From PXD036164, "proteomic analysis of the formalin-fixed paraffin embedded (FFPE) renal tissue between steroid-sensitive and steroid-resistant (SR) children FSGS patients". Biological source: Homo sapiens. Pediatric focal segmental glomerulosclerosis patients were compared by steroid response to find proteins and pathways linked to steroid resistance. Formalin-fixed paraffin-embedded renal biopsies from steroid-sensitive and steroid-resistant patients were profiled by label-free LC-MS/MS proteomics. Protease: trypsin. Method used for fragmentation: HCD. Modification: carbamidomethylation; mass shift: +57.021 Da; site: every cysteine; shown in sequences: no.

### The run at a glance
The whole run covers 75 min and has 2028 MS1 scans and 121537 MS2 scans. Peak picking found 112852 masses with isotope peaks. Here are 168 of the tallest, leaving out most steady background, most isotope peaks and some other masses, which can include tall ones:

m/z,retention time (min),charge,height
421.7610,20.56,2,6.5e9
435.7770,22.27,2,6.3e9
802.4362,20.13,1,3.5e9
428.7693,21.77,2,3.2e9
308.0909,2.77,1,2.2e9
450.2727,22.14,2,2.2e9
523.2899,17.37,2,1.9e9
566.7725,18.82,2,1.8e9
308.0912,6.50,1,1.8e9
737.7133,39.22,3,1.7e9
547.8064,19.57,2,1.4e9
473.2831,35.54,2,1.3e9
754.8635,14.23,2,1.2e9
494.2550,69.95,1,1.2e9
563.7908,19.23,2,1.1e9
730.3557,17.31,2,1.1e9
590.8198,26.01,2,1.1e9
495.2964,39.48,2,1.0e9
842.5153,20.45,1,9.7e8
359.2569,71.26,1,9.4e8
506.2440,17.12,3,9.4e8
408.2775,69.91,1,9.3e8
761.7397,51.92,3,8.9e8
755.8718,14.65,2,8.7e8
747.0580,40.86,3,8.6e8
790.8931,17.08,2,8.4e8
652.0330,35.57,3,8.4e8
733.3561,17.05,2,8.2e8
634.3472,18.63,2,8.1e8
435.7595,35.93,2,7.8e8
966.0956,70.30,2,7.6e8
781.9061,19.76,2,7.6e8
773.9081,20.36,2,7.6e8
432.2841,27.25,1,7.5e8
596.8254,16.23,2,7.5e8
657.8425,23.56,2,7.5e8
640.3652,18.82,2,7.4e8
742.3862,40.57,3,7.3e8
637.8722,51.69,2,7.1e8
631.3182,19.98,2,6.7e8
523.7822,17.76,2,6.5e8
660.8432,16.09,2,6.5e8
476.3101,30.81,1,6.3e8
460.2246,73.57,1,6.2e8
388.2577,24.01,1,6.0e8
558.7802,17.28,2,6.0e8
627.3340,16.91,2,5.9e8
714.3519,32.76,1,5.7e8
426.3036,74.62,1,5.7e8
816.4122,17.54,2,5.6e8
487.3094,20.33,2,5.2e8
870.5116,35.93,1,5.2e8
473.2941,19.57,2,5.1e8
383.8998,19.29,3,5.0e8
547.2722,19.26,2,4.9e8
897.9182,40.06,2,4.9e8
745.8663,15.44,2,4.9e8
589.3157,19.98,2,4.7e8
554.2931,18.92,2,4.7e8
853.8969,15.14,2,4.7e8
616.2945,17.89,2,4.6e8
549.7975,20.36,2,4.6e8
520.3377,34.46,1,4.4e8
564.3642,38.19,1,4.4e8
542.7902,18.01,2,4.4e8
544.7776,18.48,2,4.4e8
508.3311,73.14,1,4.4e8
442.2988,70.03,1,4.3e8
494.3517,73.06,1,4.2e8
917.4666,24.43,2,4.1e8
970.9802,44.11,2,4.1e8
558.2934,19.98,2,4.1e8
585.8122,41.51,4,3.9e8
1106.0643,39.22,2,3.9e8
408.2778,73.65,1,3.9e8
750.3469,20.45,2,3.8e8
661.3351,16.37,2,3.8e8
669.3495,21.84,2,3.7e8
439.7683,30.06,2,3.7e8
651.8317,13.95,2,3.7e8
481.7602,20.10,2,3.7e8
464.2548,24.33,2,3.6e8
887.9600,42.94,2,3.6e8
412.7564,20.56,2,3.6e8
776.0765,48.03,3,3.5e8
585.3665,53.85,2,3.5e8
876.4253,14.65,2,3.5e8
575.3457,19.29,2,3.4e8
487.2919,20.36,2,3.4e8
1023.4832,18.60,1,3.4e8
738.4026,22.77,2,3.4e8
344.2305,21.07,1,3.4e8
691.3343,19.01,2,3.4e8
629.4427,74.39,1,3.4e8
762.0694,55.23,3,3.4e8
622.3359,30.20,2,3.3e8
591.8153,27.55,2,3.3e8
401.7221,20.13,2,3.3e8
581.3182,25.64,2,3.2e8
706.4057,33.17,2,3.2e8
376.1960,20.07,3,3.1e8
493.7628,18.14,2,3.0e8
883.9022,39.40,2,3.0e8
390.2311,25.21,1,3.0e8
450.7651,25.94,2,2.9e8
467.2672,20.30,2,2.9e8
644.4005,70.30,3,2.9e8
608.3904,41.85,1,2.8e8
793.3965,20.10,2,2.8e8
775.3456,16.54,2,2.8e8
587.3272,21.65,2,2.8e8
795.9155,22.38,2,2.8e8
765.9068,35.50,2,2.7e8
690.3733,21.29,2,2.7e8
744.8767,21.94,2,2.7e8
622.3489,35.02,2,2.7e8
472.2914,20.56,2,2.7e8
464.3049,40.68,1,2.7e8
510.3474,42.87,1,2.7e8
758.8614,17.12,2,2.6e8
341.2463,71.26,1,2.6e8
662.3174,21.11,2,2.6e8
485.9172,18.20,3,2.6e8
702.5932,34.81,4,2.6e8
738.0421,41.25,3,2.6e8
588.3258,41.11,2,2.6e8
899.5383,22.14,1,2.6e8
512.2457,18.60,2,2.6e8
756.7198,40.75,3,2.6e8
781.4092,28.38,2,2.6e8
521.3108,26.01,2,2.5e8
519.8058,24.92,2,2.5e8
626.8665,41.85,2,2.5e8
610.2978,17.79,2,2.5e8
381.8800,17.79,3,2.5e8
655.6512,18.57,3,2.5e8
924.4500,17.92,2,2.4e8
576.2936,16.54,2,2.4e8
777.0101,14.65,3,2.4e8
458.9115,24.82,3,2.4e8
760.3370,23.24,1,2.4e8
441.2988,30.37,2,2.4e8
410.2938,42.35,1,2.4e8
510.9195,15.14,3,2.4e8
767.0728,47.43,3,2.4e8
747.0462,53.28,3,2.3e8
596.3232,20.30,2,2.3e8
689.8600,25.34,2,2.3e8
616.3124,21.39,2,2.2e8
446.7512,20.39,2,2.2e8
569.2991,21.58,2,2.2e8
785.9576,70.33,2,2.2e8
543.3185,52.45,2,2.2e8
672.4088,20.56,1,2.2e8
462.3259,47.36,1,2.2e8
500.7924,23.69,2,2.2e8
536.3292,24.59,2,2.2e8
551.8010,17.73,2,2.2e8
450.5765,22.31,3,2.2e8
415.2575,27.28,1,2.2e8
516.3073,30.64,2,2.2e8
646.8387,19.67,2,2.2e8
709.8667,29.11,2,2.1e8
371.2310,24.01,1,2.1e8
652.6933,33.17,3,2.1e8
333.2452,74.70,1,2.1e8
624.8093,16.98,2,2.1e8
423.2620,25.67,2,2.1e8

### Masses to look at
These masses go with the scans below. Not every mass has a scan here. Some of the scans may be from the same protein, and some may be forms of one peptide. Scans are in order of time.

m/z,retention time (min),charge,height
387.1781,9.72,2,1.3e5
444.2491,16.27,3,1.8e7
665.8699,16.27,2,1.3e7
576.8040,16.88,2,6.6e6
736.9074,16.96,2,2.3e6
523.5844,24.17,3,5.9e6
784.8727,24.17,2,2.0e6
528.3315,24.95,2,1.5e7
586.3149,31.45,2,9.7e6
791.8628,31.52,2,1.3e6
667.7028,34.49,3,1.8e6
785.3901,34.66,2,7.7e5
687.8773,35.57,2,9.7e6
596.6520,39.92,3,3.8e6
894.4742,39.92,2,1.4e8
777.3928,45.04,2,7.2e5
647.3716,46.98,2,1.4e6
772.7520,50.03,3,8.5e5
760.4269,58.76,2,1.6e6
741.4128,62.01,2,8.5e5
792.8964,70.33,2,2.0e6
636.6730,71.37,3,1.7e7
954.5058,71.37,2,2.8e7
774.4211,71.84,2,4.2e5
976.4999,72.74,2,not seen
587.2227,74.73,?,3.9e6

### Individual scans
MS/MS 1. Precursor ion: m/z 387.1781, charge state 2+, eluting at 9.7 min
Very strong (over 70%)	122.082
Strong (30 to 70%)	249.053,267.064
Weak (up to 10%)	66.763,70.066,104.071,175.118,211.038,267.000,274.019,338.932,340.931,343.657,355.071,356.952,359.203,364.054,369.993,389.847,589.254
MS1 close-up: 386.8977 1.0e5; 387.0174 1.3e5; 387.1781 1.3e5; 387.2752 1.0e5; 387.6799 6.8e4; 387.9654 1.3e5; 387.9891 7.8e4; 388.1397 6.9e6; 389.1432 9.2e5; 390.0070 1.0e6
Fragment assignments:
mz,ion
70.066,imm(P)
175.118,y1
343.657,y6 2+
359.203,y3
589.254,y5
Leading candidate: SPDDPSR - fairly high, 90%
Source protein: Alpha-enolase (ENO1, P06733)

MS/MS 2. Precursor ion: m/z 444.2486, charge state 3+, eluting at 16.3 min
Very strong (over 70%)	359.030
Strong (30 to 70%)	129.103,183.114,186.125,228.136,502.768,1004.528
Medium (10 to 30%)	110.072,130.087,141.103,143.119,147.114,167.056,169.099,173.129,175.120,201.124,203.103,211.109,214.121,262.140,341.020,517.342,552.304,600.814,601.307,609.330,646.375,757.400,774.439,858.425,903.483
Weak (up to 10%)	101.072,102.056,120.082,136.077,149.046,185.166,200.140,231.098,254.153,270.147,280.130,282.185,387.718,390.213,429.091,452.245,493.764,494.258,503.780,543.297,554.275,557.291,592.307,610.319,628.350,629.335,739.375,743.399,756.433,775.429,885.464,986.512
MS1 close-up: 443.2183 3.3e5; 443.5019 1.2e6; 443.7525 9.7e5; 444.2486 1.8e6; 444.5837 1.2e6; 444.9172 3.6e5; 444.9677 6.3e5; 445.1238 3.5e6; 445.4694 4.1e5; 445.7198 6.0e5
Fragment assignments:
mz,ion
101.072,imm(Q)
102.056,imm(E)
129.103,y1-H2O
130.087,y1-NH3
147.114,y1
173.129,int. VT-CO
183.114,int. VT-H2O
186.125,int. NV-CO
200.140,a2
201.124,int. VT
203.103,int. TE-CO
211.109,b2-NH3
214.121,int. NV
228.136,b2
231.098,int. TE
262.140,y2
387.718,y6 2+
452.245,y7 2+
493.764,y8-H2O 2+
494.258,y8-NH3 2+
502.768,y8 2+
517.342,y4
543.297,y9-H2O 2+
552.304,y9 2+
557.291,b5
600.814,y10-NH3 2+
609.330,y10 2+
646.375,y5
756.433,y6-H2O
774.439,y6
885.464,y7-H2O
903.483,y7
986.512,y8-H2O
1004.528,y8
Leading candidate: LNVTEQEK[+14.0157]IDK - fairly high, 85%; anything else - very low, 15%
Source protein: Alpha-enolase (ENO1, P06733)

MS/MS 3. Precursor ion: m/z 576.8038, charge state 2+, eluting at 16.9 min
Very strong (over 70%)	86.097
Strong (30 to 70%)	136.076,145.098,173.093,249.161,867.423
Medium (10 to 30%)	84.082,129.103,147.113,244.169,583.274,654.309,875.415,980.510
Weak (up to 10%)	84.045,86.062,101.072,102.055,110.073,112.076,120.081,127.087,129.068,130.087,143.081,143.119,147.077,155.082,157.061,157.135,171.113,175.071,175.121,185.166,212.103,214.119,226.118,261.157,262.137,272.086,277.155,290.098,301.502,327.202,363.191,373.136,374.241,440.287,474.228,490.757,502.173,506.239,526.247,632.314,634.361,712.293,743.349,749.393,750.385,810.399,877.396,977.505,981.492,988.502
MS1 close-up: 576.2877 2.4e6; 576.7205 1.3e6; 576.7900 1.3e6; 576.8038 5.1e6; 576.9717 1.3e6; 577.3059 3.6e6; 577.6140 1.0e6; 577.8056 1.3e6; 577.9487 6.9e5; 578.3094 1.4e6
Fragment assignments:
mz,ion
84.082,imm(K-NH3)
86.097,imm(L/I)
129.103,y1-H2O
130.087,y1-NH3
136.076,imm(Y)
143.119,int. IG-CO
145.098,a2
147.113,y1
155.082,b2-H2O
171.113,int. IG
173.093,b2
214.119,int. GK[+27.9949]
262.137,y2
277.155,b6-NH3 2+
327.202,int. IGK[+27.9949]
363.191,y3
490.757,y9 2+
526.247,y4
583.274,y5
654.309,y6
810.399,y7
867.423,y8
980.510,y9
Leading candidate: TAIGK[+27.9949]AGYTDK - fairly high, 90%
Source protein: Alpha-enolase (ENO1, P06733)

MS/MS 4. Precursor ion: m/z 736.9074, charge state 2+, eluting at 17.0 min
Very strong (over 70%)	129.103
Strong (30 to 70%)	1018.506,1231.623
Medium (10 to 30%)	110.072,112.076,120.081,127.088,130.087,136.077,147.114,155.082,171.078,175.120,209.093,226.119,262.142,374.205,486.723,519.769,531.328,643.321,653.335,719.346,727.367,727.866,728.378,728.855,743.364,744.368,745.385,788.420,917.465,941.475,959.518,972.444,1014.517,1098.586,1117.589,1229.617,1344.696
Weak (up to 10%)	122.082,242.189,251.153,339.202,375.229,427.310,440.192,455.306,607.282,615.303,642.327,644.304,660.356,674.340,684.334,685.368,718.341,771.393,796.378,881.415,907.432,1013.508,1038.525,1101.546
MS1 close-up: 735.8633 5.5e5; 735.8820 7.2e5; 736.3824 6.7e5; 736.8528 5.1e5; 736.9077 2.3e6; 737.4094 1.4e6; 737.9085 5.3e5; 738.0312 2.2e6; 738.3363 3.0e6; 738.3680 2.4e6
Fragment assignments:
mz,ion
129.103,y1-H2O
130.087,y1-NH3
147.114,y1
242.189,b2
262.142,y2
339.202,b3-NH3
375.229,y3
455.306,b4
643.321,y5-NH3
660.356,y5
728.378,precursor-NH3 2+
771.393,y6-NH3
788.420,y6
917.465,y7
1018.506,y8
1098.586,b9
1117.589,y9
1231.623,y10
1344.696,y11
Leading candidate: KLNVTEQEK[+27.9949]IDK - fairly high, 85%; anything else - very low, 15%
Source protein: Alpha-enolase (ENO1, P06733)

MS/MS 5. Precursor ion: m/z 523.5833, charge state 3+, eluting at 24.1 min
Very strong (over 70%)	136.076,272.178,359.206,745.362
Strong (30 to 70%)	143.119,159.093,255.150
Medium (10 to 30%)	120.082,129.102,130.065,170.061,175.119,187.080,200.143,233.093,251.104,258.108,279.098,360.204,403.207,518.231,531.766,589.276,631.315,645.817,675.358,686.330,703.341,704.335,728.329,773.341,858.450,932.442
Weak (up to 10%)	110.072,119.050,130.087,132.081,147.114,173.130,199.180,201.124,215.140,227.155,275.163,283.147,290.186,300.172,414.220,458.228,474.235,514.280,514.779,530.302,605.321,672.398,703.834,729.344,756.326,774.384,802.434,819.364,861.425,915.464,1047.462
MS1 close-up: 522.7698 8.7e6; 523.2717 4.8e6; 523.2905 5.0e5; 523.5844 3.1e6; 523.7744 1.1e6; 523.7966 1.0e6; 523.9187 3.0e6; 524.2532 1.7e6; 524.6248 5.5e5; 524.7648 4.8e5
Fragment assignments:
mz,ion
120.082,imm(F)
136.076,imm(Y)
175.119,y1
251.104,a2
279.098,b2
359.206,y3
458.228,y8 2+
474.235,y4
531.766,y9 2+
589.276,y10 2+
645.817,y11 2+
703.341,y12 2+
756.326,y7-NH3
773.341,y7
915.464,y8
Leading candidate: YDLDFK[+14.0157]SPDDPSR - fairly high, 90%
Source protein: Alpha-enolase (ENO1, P06733)

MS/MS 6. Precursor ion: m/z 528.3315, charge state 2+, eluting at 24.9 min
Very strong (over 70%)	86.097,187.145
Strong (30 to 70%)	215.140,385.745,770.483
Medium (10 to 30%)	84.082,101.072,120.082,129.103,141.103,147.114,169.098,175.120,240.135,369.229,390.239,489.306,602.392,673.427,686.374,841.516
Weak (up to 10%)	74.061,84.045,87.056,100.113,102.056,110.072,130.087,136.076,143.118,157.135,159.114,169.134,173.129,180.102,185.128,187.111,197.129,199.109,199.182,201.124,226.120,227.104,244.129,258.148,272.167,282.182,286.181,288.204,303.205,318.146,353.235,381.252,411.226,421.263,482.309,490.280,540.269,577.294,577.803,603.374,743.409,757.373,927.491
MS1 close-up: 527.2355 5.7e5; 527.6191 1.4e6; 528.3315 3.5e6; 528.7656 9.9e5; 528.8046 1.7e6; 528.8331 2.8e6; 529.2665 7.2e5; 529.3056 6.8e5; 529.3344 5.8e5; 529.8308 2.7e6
Fragment assignments:
mz,ion
74.061,a1
84.082,imm(K-NH3)
86.097,imm(L/I)
129.103,y1-H2O
130.087,y1-NH3
141.103,int. AP-CO
147.114,y1
157.135,int. IA-CO
159.114,int. VS-CO
169.098,int. AP
185.128,int. IA
187.111,int. VS
187.145,a2
197.129,b2-H2O
215.140,b2
226.120,int. SK[+27.9949]-H2O
240.135,int. APA
244.129,int. SK[+27.9949]
282.182,int. IAP
286.181,b3
303.205,y2
381.252,int. PALV
385.745,y7 2+
390.239,y3
421.263,y8 2+
489.306,y4
602.392,y5
673.427,y6
770.483,y7
841.516,y8
Leading candidate: TIAPALVSK[+27.9949]K - fairly high, 90%
Source protein: Alpha-enolase (ENO1, P06733)

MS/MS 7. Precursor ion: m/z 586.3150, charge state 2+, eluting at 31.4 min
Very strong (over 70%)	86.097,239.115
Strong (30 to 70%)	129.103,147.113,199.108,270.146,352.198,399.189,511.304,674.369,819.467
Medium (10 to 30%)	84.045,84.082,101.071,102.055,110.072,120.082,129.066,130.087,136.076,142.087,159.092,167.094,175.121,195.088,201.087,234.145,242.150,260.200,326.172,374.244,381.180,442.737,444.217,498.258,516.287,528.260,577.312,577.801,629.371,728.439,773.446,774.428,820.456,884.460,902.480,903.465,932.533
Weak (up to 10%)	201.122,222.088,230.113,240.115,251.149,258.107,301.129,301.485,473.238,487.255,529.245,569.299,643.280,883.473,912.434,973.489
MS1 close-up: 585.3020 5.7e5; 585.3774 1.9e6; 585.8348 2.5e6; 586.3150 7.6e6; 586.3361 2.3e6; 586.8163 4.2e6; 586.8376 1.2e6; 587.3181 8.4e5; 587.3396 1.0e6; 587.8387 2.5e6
Fragment assignments:
mz,ion
84.045,imm(E-H2O)
84.082,imm(K-NH3)
86.097,imm(L/I)
101.071,int. GA-CO
102.055,imm(E)
110.072,imm(H)
129.066,int. GA
129.103,y1-H2O
130.087,y1-NH3
136.076,imm(Y)
142.087,b1
147.113,y1
199.108,b2
201.087,int. AE
242.150,a3
260.200,y2
270.146,b3
374.244,y3
381.180,b4-H2O
399.189,b4
442.737,y7-H2O 2+
487.255,y8 2+
498.258,b5
511.304,y4
528.260,int. YHNL
529.245,int. EVYH
577.312,precursor-H2O 2+
577.801,precursor-NH3 2+
674.369,y5
773.446,y6
884.460,y7-H2O
902.480,y7
912.434,b8
Leading candidate: [+27.9949]-IGAEVYHNLK - fairly high, 90%
Source protein: Alpha-enolase (ENO1, P06733)

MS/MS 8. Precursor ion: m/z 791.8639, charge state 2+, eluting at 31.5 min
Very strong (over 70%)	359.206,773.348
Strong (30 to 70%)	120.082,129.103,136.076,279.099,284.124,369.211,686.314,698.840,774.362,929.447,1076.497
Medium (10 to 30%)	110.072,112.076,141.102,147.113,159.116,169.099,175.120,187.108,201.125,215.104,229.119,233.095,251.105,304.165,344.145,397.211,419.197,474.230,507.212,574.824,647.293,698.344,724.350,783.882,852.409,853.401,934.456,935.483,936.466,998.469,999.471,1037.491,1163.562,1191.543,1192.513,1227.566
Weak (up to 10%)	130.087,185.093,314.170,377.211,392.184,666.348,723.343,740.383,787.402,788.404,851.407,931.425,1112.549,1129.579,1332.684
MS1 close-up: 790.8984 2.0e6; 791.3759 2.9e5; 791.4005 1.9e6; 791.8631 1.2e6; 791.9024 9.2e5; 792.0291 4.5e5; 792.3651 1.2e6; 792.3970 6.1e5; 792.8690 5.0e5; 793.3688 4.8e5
Against scan 5, the neutral mass is about 13.99 Da heavier. Recurring here: that scan's b2, y1, y3, y4 and y7. Moved by the same mass: that scan's y8 to 929.447.
Fragment assignments:
mz,ion
120.082,imm(F)
136.076,imm(Y)
175.120,y1
185.093,int. SP
201.125,int. DL-CO
229.119,int. DL
251.105,a2
279.099,b2
304.165,int. FK[+27.9949]
344.145,int. DLD
359.206,y3
392.184,b3
419.197,int. DFK[+27.9949]
474.230,y4
507.212,b4
686.314,y6
773.348,y7
929.447,y8
1076.497,y9
1191.543,y10
Leading candidate: YDLDFK[+27.9949]SPDDPSR - fairly high, 90%
Source protein: Alpha-enolase (ENO1, P06733)

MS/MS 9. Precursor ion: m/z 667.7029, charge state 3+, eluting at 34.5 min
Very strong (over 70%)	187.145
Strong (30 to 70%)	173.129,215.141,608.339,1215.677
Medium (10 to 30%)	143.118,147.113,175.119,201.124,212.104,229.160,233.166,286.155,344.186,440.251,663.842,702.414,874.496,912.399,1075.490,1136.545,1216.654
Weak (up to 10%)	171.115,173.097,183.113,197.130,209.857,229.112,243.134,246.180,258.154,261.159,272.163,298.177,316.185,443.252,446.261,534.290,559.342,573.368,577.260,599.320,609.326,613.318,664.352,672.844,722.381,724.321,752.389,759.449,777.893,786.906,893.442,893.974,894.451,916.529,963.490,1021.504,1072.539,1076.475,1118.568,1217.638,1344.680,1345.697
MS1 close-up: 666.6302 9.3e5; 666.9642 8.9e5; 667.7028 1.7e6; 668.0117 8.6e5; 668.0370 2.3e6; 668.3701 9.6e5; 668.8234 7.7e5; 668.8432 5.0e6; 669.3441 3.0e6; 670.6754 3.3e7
Fragment assignments:
mz,ion
147.113,y1
187.145,a2
197.130,b2-H2O
201.124,y2-NH3
215.141,b2
243.134,int. LE
298.177,b3-H2O
316.185,b3
573.368,y5
599.320,y11-H2O 2+
608.339,y11 2+
663.842,y12-H2O 2+
664.352,y12-NH3 2+
672.844,y12 2+
702.414,y6
722.381,y13 2+
777.893,y14-H2O 2+
786.906,y14 2+
893.974,y16 2+
916.529,y8
1215.677,y11
1344.680,y12
Leading candidate: TITLEVEPSDTIENVK[+14.0157]AK - medium, 80%; anything else - very low, 20%
Source protein: Ubiquitin-ribosomal protein eS31 fusion protein (RPS27A, P62979) (or a close relative), if the peptide is right

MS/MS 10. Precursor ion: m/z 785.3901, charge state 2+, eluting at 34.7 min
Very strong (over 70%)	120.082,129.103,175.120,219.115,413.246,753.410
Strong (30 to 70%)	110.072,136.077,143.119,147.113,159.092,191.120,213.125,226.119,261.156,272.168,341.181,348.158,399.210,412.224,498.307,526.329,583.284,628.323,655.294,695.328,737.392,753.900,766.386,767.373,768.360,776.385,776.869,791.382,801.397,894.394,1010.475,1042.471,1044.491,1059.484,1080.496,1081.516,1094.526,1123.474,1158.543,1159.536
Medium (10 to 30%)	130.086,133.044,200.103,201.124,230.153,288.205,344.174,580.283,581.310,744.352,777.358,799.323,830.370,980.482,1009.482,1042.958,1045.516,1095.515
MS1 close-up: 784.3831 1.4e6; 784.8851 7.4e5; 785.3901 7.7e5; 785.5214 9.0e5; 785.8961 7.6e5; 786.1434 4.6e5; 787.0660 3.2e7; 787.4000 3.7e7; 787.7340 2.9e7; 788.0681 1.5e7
Fragment assignments:
mz,ion
110.072,imm(H)
159.092,imm(W)
175.120,y1
213.125,b2
341.181,b3
399.210,y3
412.224,b4
583.284,b6
776.385,precursor-H2O 2+
776.869,precursor-NH3 2+
801.397,y7
1044.491,y9
1158.543,y10
Leading candidate: [+27.9949]-LAQANGWGVM[+15.9949]VSHR - fairly high, 90%
Source protein: Alpha-enolase (ENO1, P06733)

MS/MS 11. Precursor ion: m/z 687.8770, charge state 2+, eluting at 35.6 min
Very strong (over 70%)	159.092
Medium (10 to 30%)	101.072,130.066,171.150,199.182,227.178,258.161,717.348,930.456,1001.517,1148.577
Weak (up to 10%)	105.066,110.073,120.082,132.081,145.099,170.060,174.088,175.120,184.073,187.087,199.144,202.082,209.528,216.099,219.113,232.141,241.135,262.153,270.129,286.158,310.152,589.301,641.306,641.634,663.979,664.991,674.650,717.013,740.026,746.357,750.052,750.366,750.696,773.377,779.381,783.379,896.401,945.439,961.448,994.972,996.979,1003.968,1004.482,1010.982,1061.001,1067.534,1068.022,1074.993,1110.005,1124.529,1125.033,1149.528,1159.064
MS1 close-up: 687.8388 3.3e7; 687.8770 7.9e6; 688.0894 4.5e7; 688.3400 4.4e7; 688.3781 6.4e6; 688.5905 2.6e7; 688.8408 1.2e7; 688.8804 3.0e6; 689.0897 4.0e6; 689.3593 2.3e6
Fragment assignments:
mz,ion
101.072,imm(Q)
120.082,imm(F)
175.120,y1
199.182,a2
227.178,b2
232.141,y2
589.301,y5
717.348,y6
930.456,y8
1001.517,y9
1148.577,y10
Leading candidate: LIFAGK[+27.9949]QLEDGR - fairly high, 90%
Source protein: Ubiquitin-ribosomal protein eS31 fusion protein (RPS27A, P62979) (or a close relative)

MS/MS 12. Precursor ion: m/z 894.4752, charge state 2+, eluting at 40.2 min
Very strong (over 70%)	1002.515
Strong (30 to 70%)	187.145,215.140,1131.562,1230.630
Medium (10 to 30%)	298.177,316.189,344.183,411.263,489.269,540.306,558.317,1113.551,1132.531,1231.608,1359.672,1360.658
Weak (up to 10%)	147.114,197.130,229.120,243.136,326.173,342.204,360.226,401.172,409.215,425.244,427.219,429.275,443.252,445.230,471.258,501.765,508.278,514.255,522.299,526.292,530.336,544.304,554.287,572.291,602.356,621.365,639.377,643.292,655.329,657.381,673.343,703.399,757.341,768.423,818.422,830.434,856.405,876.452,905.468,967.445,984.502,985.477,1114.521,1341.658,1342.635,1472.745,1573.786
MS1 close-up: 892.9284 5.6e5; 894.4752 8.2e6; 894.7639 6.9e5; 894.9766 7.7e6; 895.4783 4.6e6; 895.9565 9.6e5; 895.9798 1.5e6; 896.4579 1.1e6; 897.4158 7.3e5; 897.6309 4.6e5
Fragment assignments:
mz,ion
147.114,y1
187.145,a2
197.130,b2-H2O
215.140,b2
229.120,int. EV
243.136,int. LE
298.177,b3-H2O
316.189,b3
326.173,int. VEP
342.204,int. LEV
344.183,int. TLE
360.226,y3
411.263,b4-H2O
429.275,b4
443.252,int. TLEV
471.258,y4-H2O
489.269,y4
501.765,y9 2+
514.255,int. PSDTI
540.306,b5-H2O
558.317,b5
602.356,y5
639.377,b6-H2O
657.381,b6
703.399,y6
768.423,b7-H2O
818.422,y7
905.468,y8
984.502,y9-H2O
985.477,y9-NH3
1002.515,y9
1113.551,y10-H2O
1114.521,y10-NH3
1131.562,y10
1230.630,y11
1341.658,y12-H2O
1342.635,y12-NH3
1359.672,y12
1472.745,y13
1573.786,y14
Leading candidate: TITLEVEPSDTIENVK - high, 99%
Source protein: Ubiquitin-ribosomal protein eS31 fusion protein (RPS27A, P62979) (or a close relative)

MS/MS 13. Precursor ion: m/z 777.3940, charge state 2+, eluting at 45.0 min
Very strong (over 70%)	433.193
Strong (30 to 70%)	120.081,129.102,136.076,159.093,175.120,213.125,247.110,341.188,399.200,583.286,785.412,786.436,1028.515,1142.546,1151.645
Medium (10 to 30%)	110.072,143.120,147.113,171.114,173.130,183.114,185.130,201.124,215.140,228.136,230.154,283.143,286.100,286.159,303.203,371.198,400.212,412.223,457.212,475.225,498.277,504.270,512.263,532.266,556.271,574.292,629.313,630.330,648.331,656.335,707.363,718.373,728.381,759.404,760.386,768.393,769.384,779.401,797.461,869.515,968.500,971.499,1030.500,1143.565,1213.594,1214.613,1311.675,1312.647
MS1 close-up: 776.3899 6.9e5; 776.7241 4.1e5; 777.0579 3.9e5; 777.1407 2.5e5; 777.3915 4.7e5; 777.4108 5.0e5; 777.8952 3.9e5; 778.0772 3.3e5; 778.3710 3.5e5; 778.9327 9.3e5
Against scan 10, the neutral mass is about 15.99 Da lighter. The peaks in common include scan 10's b2, b3, b4, b6 and y1. Moved by the same mass: that scan's y7 to 785.412, y9 to 1028.515, y10 to 1142.546.
Fragment assignments:
mz,ion
110.072,imm(H)
159.093,imm(W)
175.120,y1
185.130,a2
213.125,b2
341.188,b3
412.223,b4
498.277,y4
583.286,b6
629.313,y5
728.381,y6
768.393,precursor-H2O 2+
785.412,y7
971.499,y8
1028.515,y9
1142.546,y10
1213.594,y11
Leading candidate: [+27.9949]-LAQANGWGVMVSHR - fairly high, 90%
Source protein: Alpha-enolase (ENO1, P06733)

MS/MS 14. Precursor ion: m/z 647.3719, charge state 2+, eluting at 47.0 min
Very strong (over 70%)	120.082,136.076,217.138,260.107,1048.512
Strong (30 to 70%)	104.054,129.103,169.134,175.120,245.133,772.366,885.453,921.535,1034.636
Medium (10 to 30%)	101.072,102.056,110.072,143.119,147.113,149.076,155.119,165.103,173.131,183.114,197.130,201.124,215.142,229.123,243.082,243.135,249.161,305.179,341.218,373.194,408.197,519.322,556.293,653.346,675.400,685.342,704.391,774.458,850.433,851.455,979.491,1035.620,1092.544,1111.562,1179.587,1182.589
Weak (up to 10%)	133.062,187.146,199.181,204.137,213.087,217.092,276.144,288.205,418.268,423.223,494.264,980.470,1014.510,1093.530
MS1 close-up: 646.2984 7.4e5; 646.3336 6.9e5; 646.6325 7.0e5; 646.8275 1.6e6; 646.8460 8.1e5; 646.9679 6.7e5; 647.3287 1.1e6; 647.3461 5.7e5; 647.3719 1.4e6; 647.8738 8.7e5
Fragment assignments:
mz,ion
101.072,imm(Q)
104.054,imm(M)
120.082,imm(F)
129.103,y1-H2O
147.113,y1
204.137,y2
243.082,b2-NH3
260.107,b2
305.179,y3
373.194,b3
418.268,y4
519.322,y5
675.400,y6
774.458,y7
921.535,y8
1034.636,y9
Leading candidate: MQIFVK[+27.9949]TLTGK - fairly high, 90%
Source protein: Ubiquitin-ribosomal protein eS31 fusion protein (RPS27A, P62979) (or a close relative)

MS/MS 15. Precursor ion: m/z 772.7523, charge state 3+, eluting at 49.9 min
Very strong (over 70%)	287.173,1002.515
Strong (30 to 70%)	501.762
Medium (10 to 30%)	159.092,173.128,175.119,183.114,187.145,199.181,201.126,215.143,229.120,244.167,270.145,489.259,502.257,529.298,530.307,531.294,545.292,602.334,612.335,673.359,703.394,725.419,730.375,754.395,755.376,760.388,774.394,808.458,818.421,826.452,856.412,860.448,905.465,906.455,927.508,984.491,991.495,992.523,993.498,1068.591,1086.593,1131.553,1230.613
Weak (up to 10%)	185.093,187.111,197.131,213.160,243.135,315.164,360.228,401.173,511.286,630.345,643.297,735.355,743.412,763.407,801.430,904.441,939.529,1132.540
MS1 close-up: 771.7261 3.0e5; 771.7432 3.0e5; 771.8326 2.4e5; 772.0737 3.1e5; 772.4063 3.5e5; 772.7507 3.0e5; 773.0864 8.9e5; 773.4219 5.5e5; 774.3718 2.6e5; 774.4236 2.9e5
Against scan 12, the neutral mass is about 528.30 Da heavier. Recurring here: that scan's y4, y6, y7, y8, y9, y9 2+, y10 and y11. Moved by the same mass: scan 12's b5 to 1086.593 (b10 here).
Fragment assignments:
mz,ion
185.093,int. PS
187.145,a2
197.131,b2-H2O
201.126,int. EV-CO
215.143,b2
229.120,int. EV
243.135,int. LE
315.164,int. TGK[+27.9949]
360.228,y3
489.259,y4
501.762,y9 2+
511.286,b5-H2O
529.298,b5
612.335,b6-H2O
630.345,b6
643.297,int. PSDTIE
703.394,y6
725.419,b7-H2O
818.421,y7
826.452,b8-H2O
905.465,y8
984.491,y9-H2O
992.523,y18-NH3 2+
1002.515,y9
1068.591,b10-H2O
1086.593,b10
1131.553,y10
1230.613,y11
Leading candidate: TLTGK[+27.9949]TITLEVEPSDTIENVK - medium, 65%; [+27.9949]-TLTGKTITLEVEPSDTIENVK - very low, 25%
Source protein: Ubiquitin-ribosomal protein eS31 fusion protein (RPS27A, P62979) (or a close relative)

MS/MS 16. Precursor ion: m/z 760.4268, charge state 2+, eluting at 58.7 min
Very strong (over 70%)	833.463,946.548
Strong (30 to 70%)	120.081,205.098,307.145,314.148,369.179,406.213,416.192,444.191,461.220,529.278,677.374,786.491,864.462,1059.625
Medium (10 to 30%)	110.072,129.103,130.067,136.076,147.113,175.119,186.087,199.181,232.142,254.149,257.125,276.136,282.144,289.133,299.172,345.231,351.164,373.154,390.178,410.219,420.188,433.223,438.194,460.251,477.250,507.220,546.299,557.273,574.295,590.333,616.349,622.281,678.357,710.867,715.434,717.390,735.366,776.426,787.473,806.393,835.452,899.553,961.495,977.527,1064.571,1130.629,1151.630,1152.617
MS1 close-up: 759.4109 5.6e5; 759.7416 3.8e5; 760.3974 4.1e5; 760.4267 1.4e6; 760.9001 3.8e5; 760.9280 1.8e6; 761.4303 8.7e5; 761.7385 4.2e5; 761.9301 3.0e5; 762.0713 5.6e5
Fragment assignments:
mz,ion
120.081,imm(F)
129.103,y1-H2O
147.113,y1
186.087,int. AN
205.098,b2
257.125,int. ANA
276.136,b3
289.133,y2-H2O
299.172,int. NAI
307.145,y2
314.148,int. GANA
373.154,b4-NH3
390.178,b4
406.213,y3
433.223,a5
444.191,b5-NH3
461.220,b5
477.250,y4
557.273,b6-NH3
574.295,b6
590.333,y5
677.374,y6
776.426,y7
833.463,y8
946.548,y9
1059.625,y10
Leading candidate: FGANAILGVSLAVCK - high, 99%
Source protein: Alpha-enolase (ENO1, P06733) (or a close relative)

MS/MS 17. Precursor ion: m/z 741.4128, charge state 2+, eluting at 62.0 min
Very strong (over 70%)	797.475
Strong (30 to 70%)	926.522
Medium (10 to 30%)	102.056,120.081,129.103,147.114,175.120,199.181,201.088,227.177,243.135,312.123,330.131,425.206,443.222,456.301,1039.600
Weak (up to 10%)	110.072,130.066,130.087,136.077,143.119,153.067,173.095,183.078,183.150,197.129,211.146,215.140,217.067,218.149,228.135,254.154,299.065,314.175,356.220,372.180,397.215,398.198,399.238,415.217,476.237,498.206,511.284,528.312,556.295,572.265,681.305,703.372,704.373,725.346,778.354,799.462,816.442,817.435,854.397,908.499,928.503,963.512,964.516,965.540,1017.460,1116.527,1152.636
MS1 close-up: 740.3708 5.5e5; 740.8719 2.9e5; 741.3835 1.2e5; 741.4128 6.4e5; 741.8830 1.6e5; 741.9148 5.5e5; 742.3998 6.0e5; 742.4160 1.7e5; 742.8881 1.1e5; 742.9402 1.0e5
Fragment assignments:
mz,ion
102.056,a1
173.095,a2
175.120,y1
183.078,b2-H2O
183.150,int. PL-CO
199.181,int. LL-CO
201.088,b2
211.146,int. PL
215.140,int. EL-CO
227.177,int. LL
243.135,int. EL
312.123,b3-H2O
314.175,int. AEL
330.131,b3
356.220,int. ELL
399.238,y7 2+
425.206,b4-H2O
443.222,b4
456.301,y4
556.295,b5
797.475,y7
908.499,y8-H2O
926.522,y8
1039.600,y9
Leading candidate: EAELLEPLMPAIR - high, 99%
Source protein: Coatomer subunit beta (COPB1, P53618)

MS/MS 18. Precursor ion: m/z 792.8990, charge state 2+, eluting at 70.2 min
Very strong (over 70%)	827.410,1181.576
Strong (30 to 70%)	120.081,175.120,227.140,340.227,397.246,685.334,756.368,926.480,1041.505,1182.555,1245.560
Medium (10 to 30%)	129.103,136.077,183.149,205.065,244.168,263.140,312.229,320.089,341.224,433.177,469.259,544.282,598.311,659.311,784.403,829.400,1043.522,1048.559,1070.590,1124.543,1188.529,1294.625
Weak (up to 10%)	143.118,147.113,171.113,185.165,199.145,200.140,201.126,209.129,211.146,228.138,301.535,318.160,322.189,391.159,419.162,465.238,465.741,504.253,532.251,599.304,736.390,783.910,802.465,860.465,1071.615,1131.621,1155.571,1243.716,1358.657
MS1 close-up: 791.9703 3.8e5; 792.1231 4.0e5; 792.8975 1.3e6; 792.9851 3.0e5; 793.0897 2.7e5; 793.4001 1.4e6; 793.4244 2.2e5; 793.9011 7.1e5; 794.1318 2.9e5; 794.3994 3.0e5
Fragment assignments:
mz,ion
120.081,imm(F)
143.118,int. IG-CO
171.113,int. IG
175.120,y1
199.145,a2
205.065,int. GM[+15.9949]
209.129,b2-H2O
227.140,b2
312.229,a3
322.189,y2
340.227,b3
397.246,b4
419.162,int. GM[+15.9949]DV
433.177,int. IGM[+15.9949]D
469.259,y3
544.282,b5
659.311,b6
685.334,y5
756.368,y6
827.410,y7
926.480,y8
1041.505,y9
1124.543,y10-CH4SO
1188.529,y10
1245.560,y11
1358.657,y12
Leading candidate: [+27.9949]-VVIGM[+15.9949]DVAASEFFR - fairly high, 90%
Source protein: Alpha-enolase (ENO1, P06733)

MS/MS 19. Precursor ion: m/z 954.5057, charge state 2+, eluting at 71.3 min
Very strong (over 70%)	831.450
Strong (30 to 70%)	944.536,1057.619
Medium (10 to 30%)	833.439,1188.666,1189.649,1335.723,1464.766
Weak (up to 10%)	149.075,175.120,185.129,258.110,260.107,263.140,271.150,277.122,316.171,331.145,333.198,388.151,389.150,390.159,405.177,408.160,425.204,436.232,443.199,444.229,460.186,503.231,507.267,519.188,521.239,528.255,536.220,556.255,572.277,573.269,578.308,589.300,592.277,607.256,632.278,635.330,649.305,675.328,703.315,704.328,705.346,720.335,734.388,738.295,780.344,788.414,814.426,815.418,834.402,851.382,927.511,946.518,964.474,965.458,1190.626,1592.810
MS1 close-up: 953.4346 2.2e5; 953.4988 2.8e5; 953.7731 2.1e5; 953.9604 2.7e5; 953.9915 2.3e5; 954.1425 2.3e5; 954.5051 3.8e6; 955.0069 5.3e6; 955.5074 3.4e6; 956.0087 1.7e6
Fragment assignments:
mz,ion
175.120,y1
185.129,b2
258.110,int. QE
260.107,int. MQ
277.122,int. EF
316.171,b3
331.145,int. AMQ
389.150,int. MQE
405.177,int. QEF
408.160,int. EFM
436.232,y3
444.229,b4
460.186,int. AMQE
507.267,y4
536.220,int. MQEF
573.269,b5
578.308,y5
635.330,y6
703.315,b6-NH3
720.335,b6
734.388,y7
788.414,y14-NH3 2+
814.426,y8-NH3
831.450,y8
851.382,b7
927.511,y9-NH3
944.536,y9
964.474,b8
1057.619,y10
1188.666,y11
1335.723,y12
1464.766,y13
1592.810,y14
Leading candidate: LAMQEFMILPVGAANFR - high, 99%
Source protein: Alpha-enolase (ENO1, P06733)

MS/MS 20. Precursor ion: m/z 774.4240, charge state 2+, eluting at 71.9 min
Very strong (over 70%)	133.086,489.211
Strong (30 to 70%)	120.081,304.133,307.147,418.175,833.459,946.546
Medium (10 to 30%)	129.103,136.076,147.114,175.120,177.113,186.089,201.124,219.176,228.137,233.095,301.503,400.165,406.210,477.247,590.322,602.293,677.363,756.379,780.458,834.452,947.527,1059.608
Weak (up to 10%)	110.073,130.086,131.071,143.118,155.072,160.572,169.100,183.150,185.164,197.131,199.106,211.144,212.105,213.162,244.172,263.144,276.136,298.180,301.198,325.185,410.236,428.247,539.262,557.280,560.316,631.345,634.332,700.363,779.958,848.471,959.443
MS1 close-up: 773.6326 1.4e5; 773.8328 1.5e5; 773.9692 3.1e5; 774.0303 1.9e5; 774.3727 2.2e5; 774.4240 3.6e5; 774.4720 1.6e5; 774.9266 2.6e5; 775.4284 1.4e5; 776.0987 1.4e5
Relative to scan 16, the neutral mass is about 27.99 Da heavier. Shared peaks include that scan's y2, y3, y4, y5, y6, y8, y9 and y10. Moved by the same mass: that scan's b2 to 233.095, b3 to 304.133, b4 to 418.175, b5 to 489.211, b6 to 602.293.
Fragment assignments:
mz,ion
120.081,imm(F)
129.103,y1-H2O
130.086,y1-NH3
147.114,y1
186.089,int. AN
201.124,int. SL
233.095,b2
276.136,a3
304.133,b3
307.147,y2
400.165,b4-H2O
406.210,y3
418.175,b4
477.247,y4
489.211,b5
590.322,y5
602.293,b6
677.363,y6
833.459,y8
946.546,y9
1059.608,y10
Leading candidate: [+27.9949]-FGANAILGVSLAVCK - fairly high, 90%
Source protein: Alpha-enolase (ENO1, P06733) (or a close relative)

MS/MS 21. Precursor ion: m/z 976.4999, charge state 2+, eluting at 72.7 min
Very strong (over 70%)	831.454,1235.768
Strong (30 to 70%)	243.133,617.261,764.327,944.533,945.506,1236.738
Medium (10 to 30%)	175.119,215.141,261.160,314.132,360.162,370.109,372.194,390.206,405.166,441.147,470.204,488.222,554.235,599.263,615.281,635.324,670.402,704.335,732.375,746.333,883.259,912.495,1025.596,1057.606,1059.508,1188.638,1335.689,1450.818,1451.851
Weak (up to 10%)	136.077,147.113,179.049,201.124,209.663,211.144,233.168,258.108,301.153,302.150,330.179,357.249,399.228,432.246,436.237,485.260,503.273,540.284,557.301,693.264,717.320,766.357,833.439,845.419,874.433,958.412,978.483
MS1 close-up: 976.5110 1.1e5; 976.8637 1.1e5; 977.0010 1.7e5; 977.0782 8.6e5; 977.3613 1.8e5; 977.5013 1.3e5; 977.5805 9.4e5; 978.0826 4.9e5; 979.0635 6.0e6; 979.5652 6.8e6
Relative to scan 19, the neutral mass is about 43.99 Da heavier. Shared peaks include that scan's y1, y3, y6, y8, y9 and y10. Moved by the same mass: scan 19's b3 to 360.162, b4 to 488.222, b5 to 617.261, b6 to 764.327.
Fragment assignments:
mz,ion
175.119,y1
360.162,b3
436.237,y3
470.204,b4-H2O
488.222,b4
617.261,b5
635.324,y6
764.327,b6
831.454,y8
944.533,y9
1057.606,y10
1188.638,y11
Leading candidate: [+27.9949]-LAM[+15.9949]QEFMILPVGAANFR - fairly high, 90%
Source protein: Alpha-enolase (ENO1, P06733)

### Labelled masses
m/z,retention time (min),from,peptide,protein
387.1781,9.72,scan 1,SPDDPSR,ENO1
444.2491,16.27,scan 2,LNVTEQEK[+14.0157]IDK,ENO1
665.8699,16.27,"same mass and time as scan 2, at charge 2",LNVTEQEK[+14.0157]IDK,ENO1
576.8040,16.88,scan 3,TAIGK[+27.9949]AGYTDK,ENO1
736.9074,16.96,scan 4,KLNVTEQEK[+27.9949]IDK,ENO1
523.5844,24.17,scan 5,YDLDFK[+14.0157]SPDDPSR,ENO1
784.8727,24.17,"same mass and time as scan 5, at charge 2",YDLDFK[+14.0157]SPDDPSR,ENO1
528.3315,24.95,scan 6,TIAPALVSK[+27.9949]K,ENO1
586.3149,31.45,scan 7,[+27.9949]-IGAEVYHNLK,ENO1
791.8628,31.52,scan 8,YDLDFK[+27.9949]SPDDPSR,ENO1
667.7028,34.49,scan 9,TITLEVEPSDTIENVK[+14.0157]AK (uncertain),"RPS27A (or a close relative), if the peptide is right"
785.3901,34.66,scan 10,[+27.9949]-LAQANGWGVM[+15.9949]VSHR,ENO1
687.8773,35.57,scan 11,LIFAGK[+27.9949]QLEDGR,RPS27A (or a close relative)
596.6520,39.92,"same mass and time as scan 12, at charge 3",TITLEVEPSDTIENVK,RPS27A (or a close relative)
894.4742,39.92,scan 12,TITLEVEPSDTIENVK,RPS27A (or a close relative)
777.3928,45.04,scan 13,[+27.9949]-LAQANGWGVMVSHR,ENO1
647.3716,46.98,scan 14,MQIFVK[+27.9949]TLTGK,RPS27A (or a close relative)
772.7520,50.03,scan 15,TLTGK[+27.9949]TITLEVEPSDTIENVK (site uncertain),RPS27A (or a close relative)
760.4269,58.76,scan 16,FGANAILGVSLAVCK,ENO1 (or a close relative)
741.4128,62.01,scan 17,EAELLEPLMPAIR,COPB1
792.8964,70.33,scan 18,[+27.9949]-VVIGM[+15.9949]DVAASEFFR,ENO1
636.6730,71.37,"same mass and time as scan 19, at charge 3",LAMQEFMILPVGAANFR,ENO1
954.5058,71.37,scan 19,LAMQEFMILPVGAANFR,ENO1
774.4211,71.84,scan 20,[+27.9949]-FGANAILGVSLAVCK,ENO1 (or a close relative)
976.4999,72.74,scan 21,[+27.9949]-LAM[+15.9949]QEFMILPVGAANFR,ENO1
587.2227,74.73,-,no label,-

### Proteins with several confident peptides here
- Scans 1, 2, 3, 4, 5, 6, 7, 8, 10, 13, 16, 18, 19, 20 and 21: 11 peptides of Alpha-enolase (ENO1, P06733). These scans cover residues 72-92, 106-120, 163-179, 184-193, 229-253, 257-269 and 359-372 of its 434 residues. 1 of the peptides could also come from a close relative.
- Scans 11, 12, 14 and 15: 4 peptides of Ubiquitin-ribosomal protein eS31 fusion protein (RPS27A, P62979). These scans cover residues 1-27 and 43-54 of its 156 residues. Each could also come from a close relative. Scan 9 may belong here too.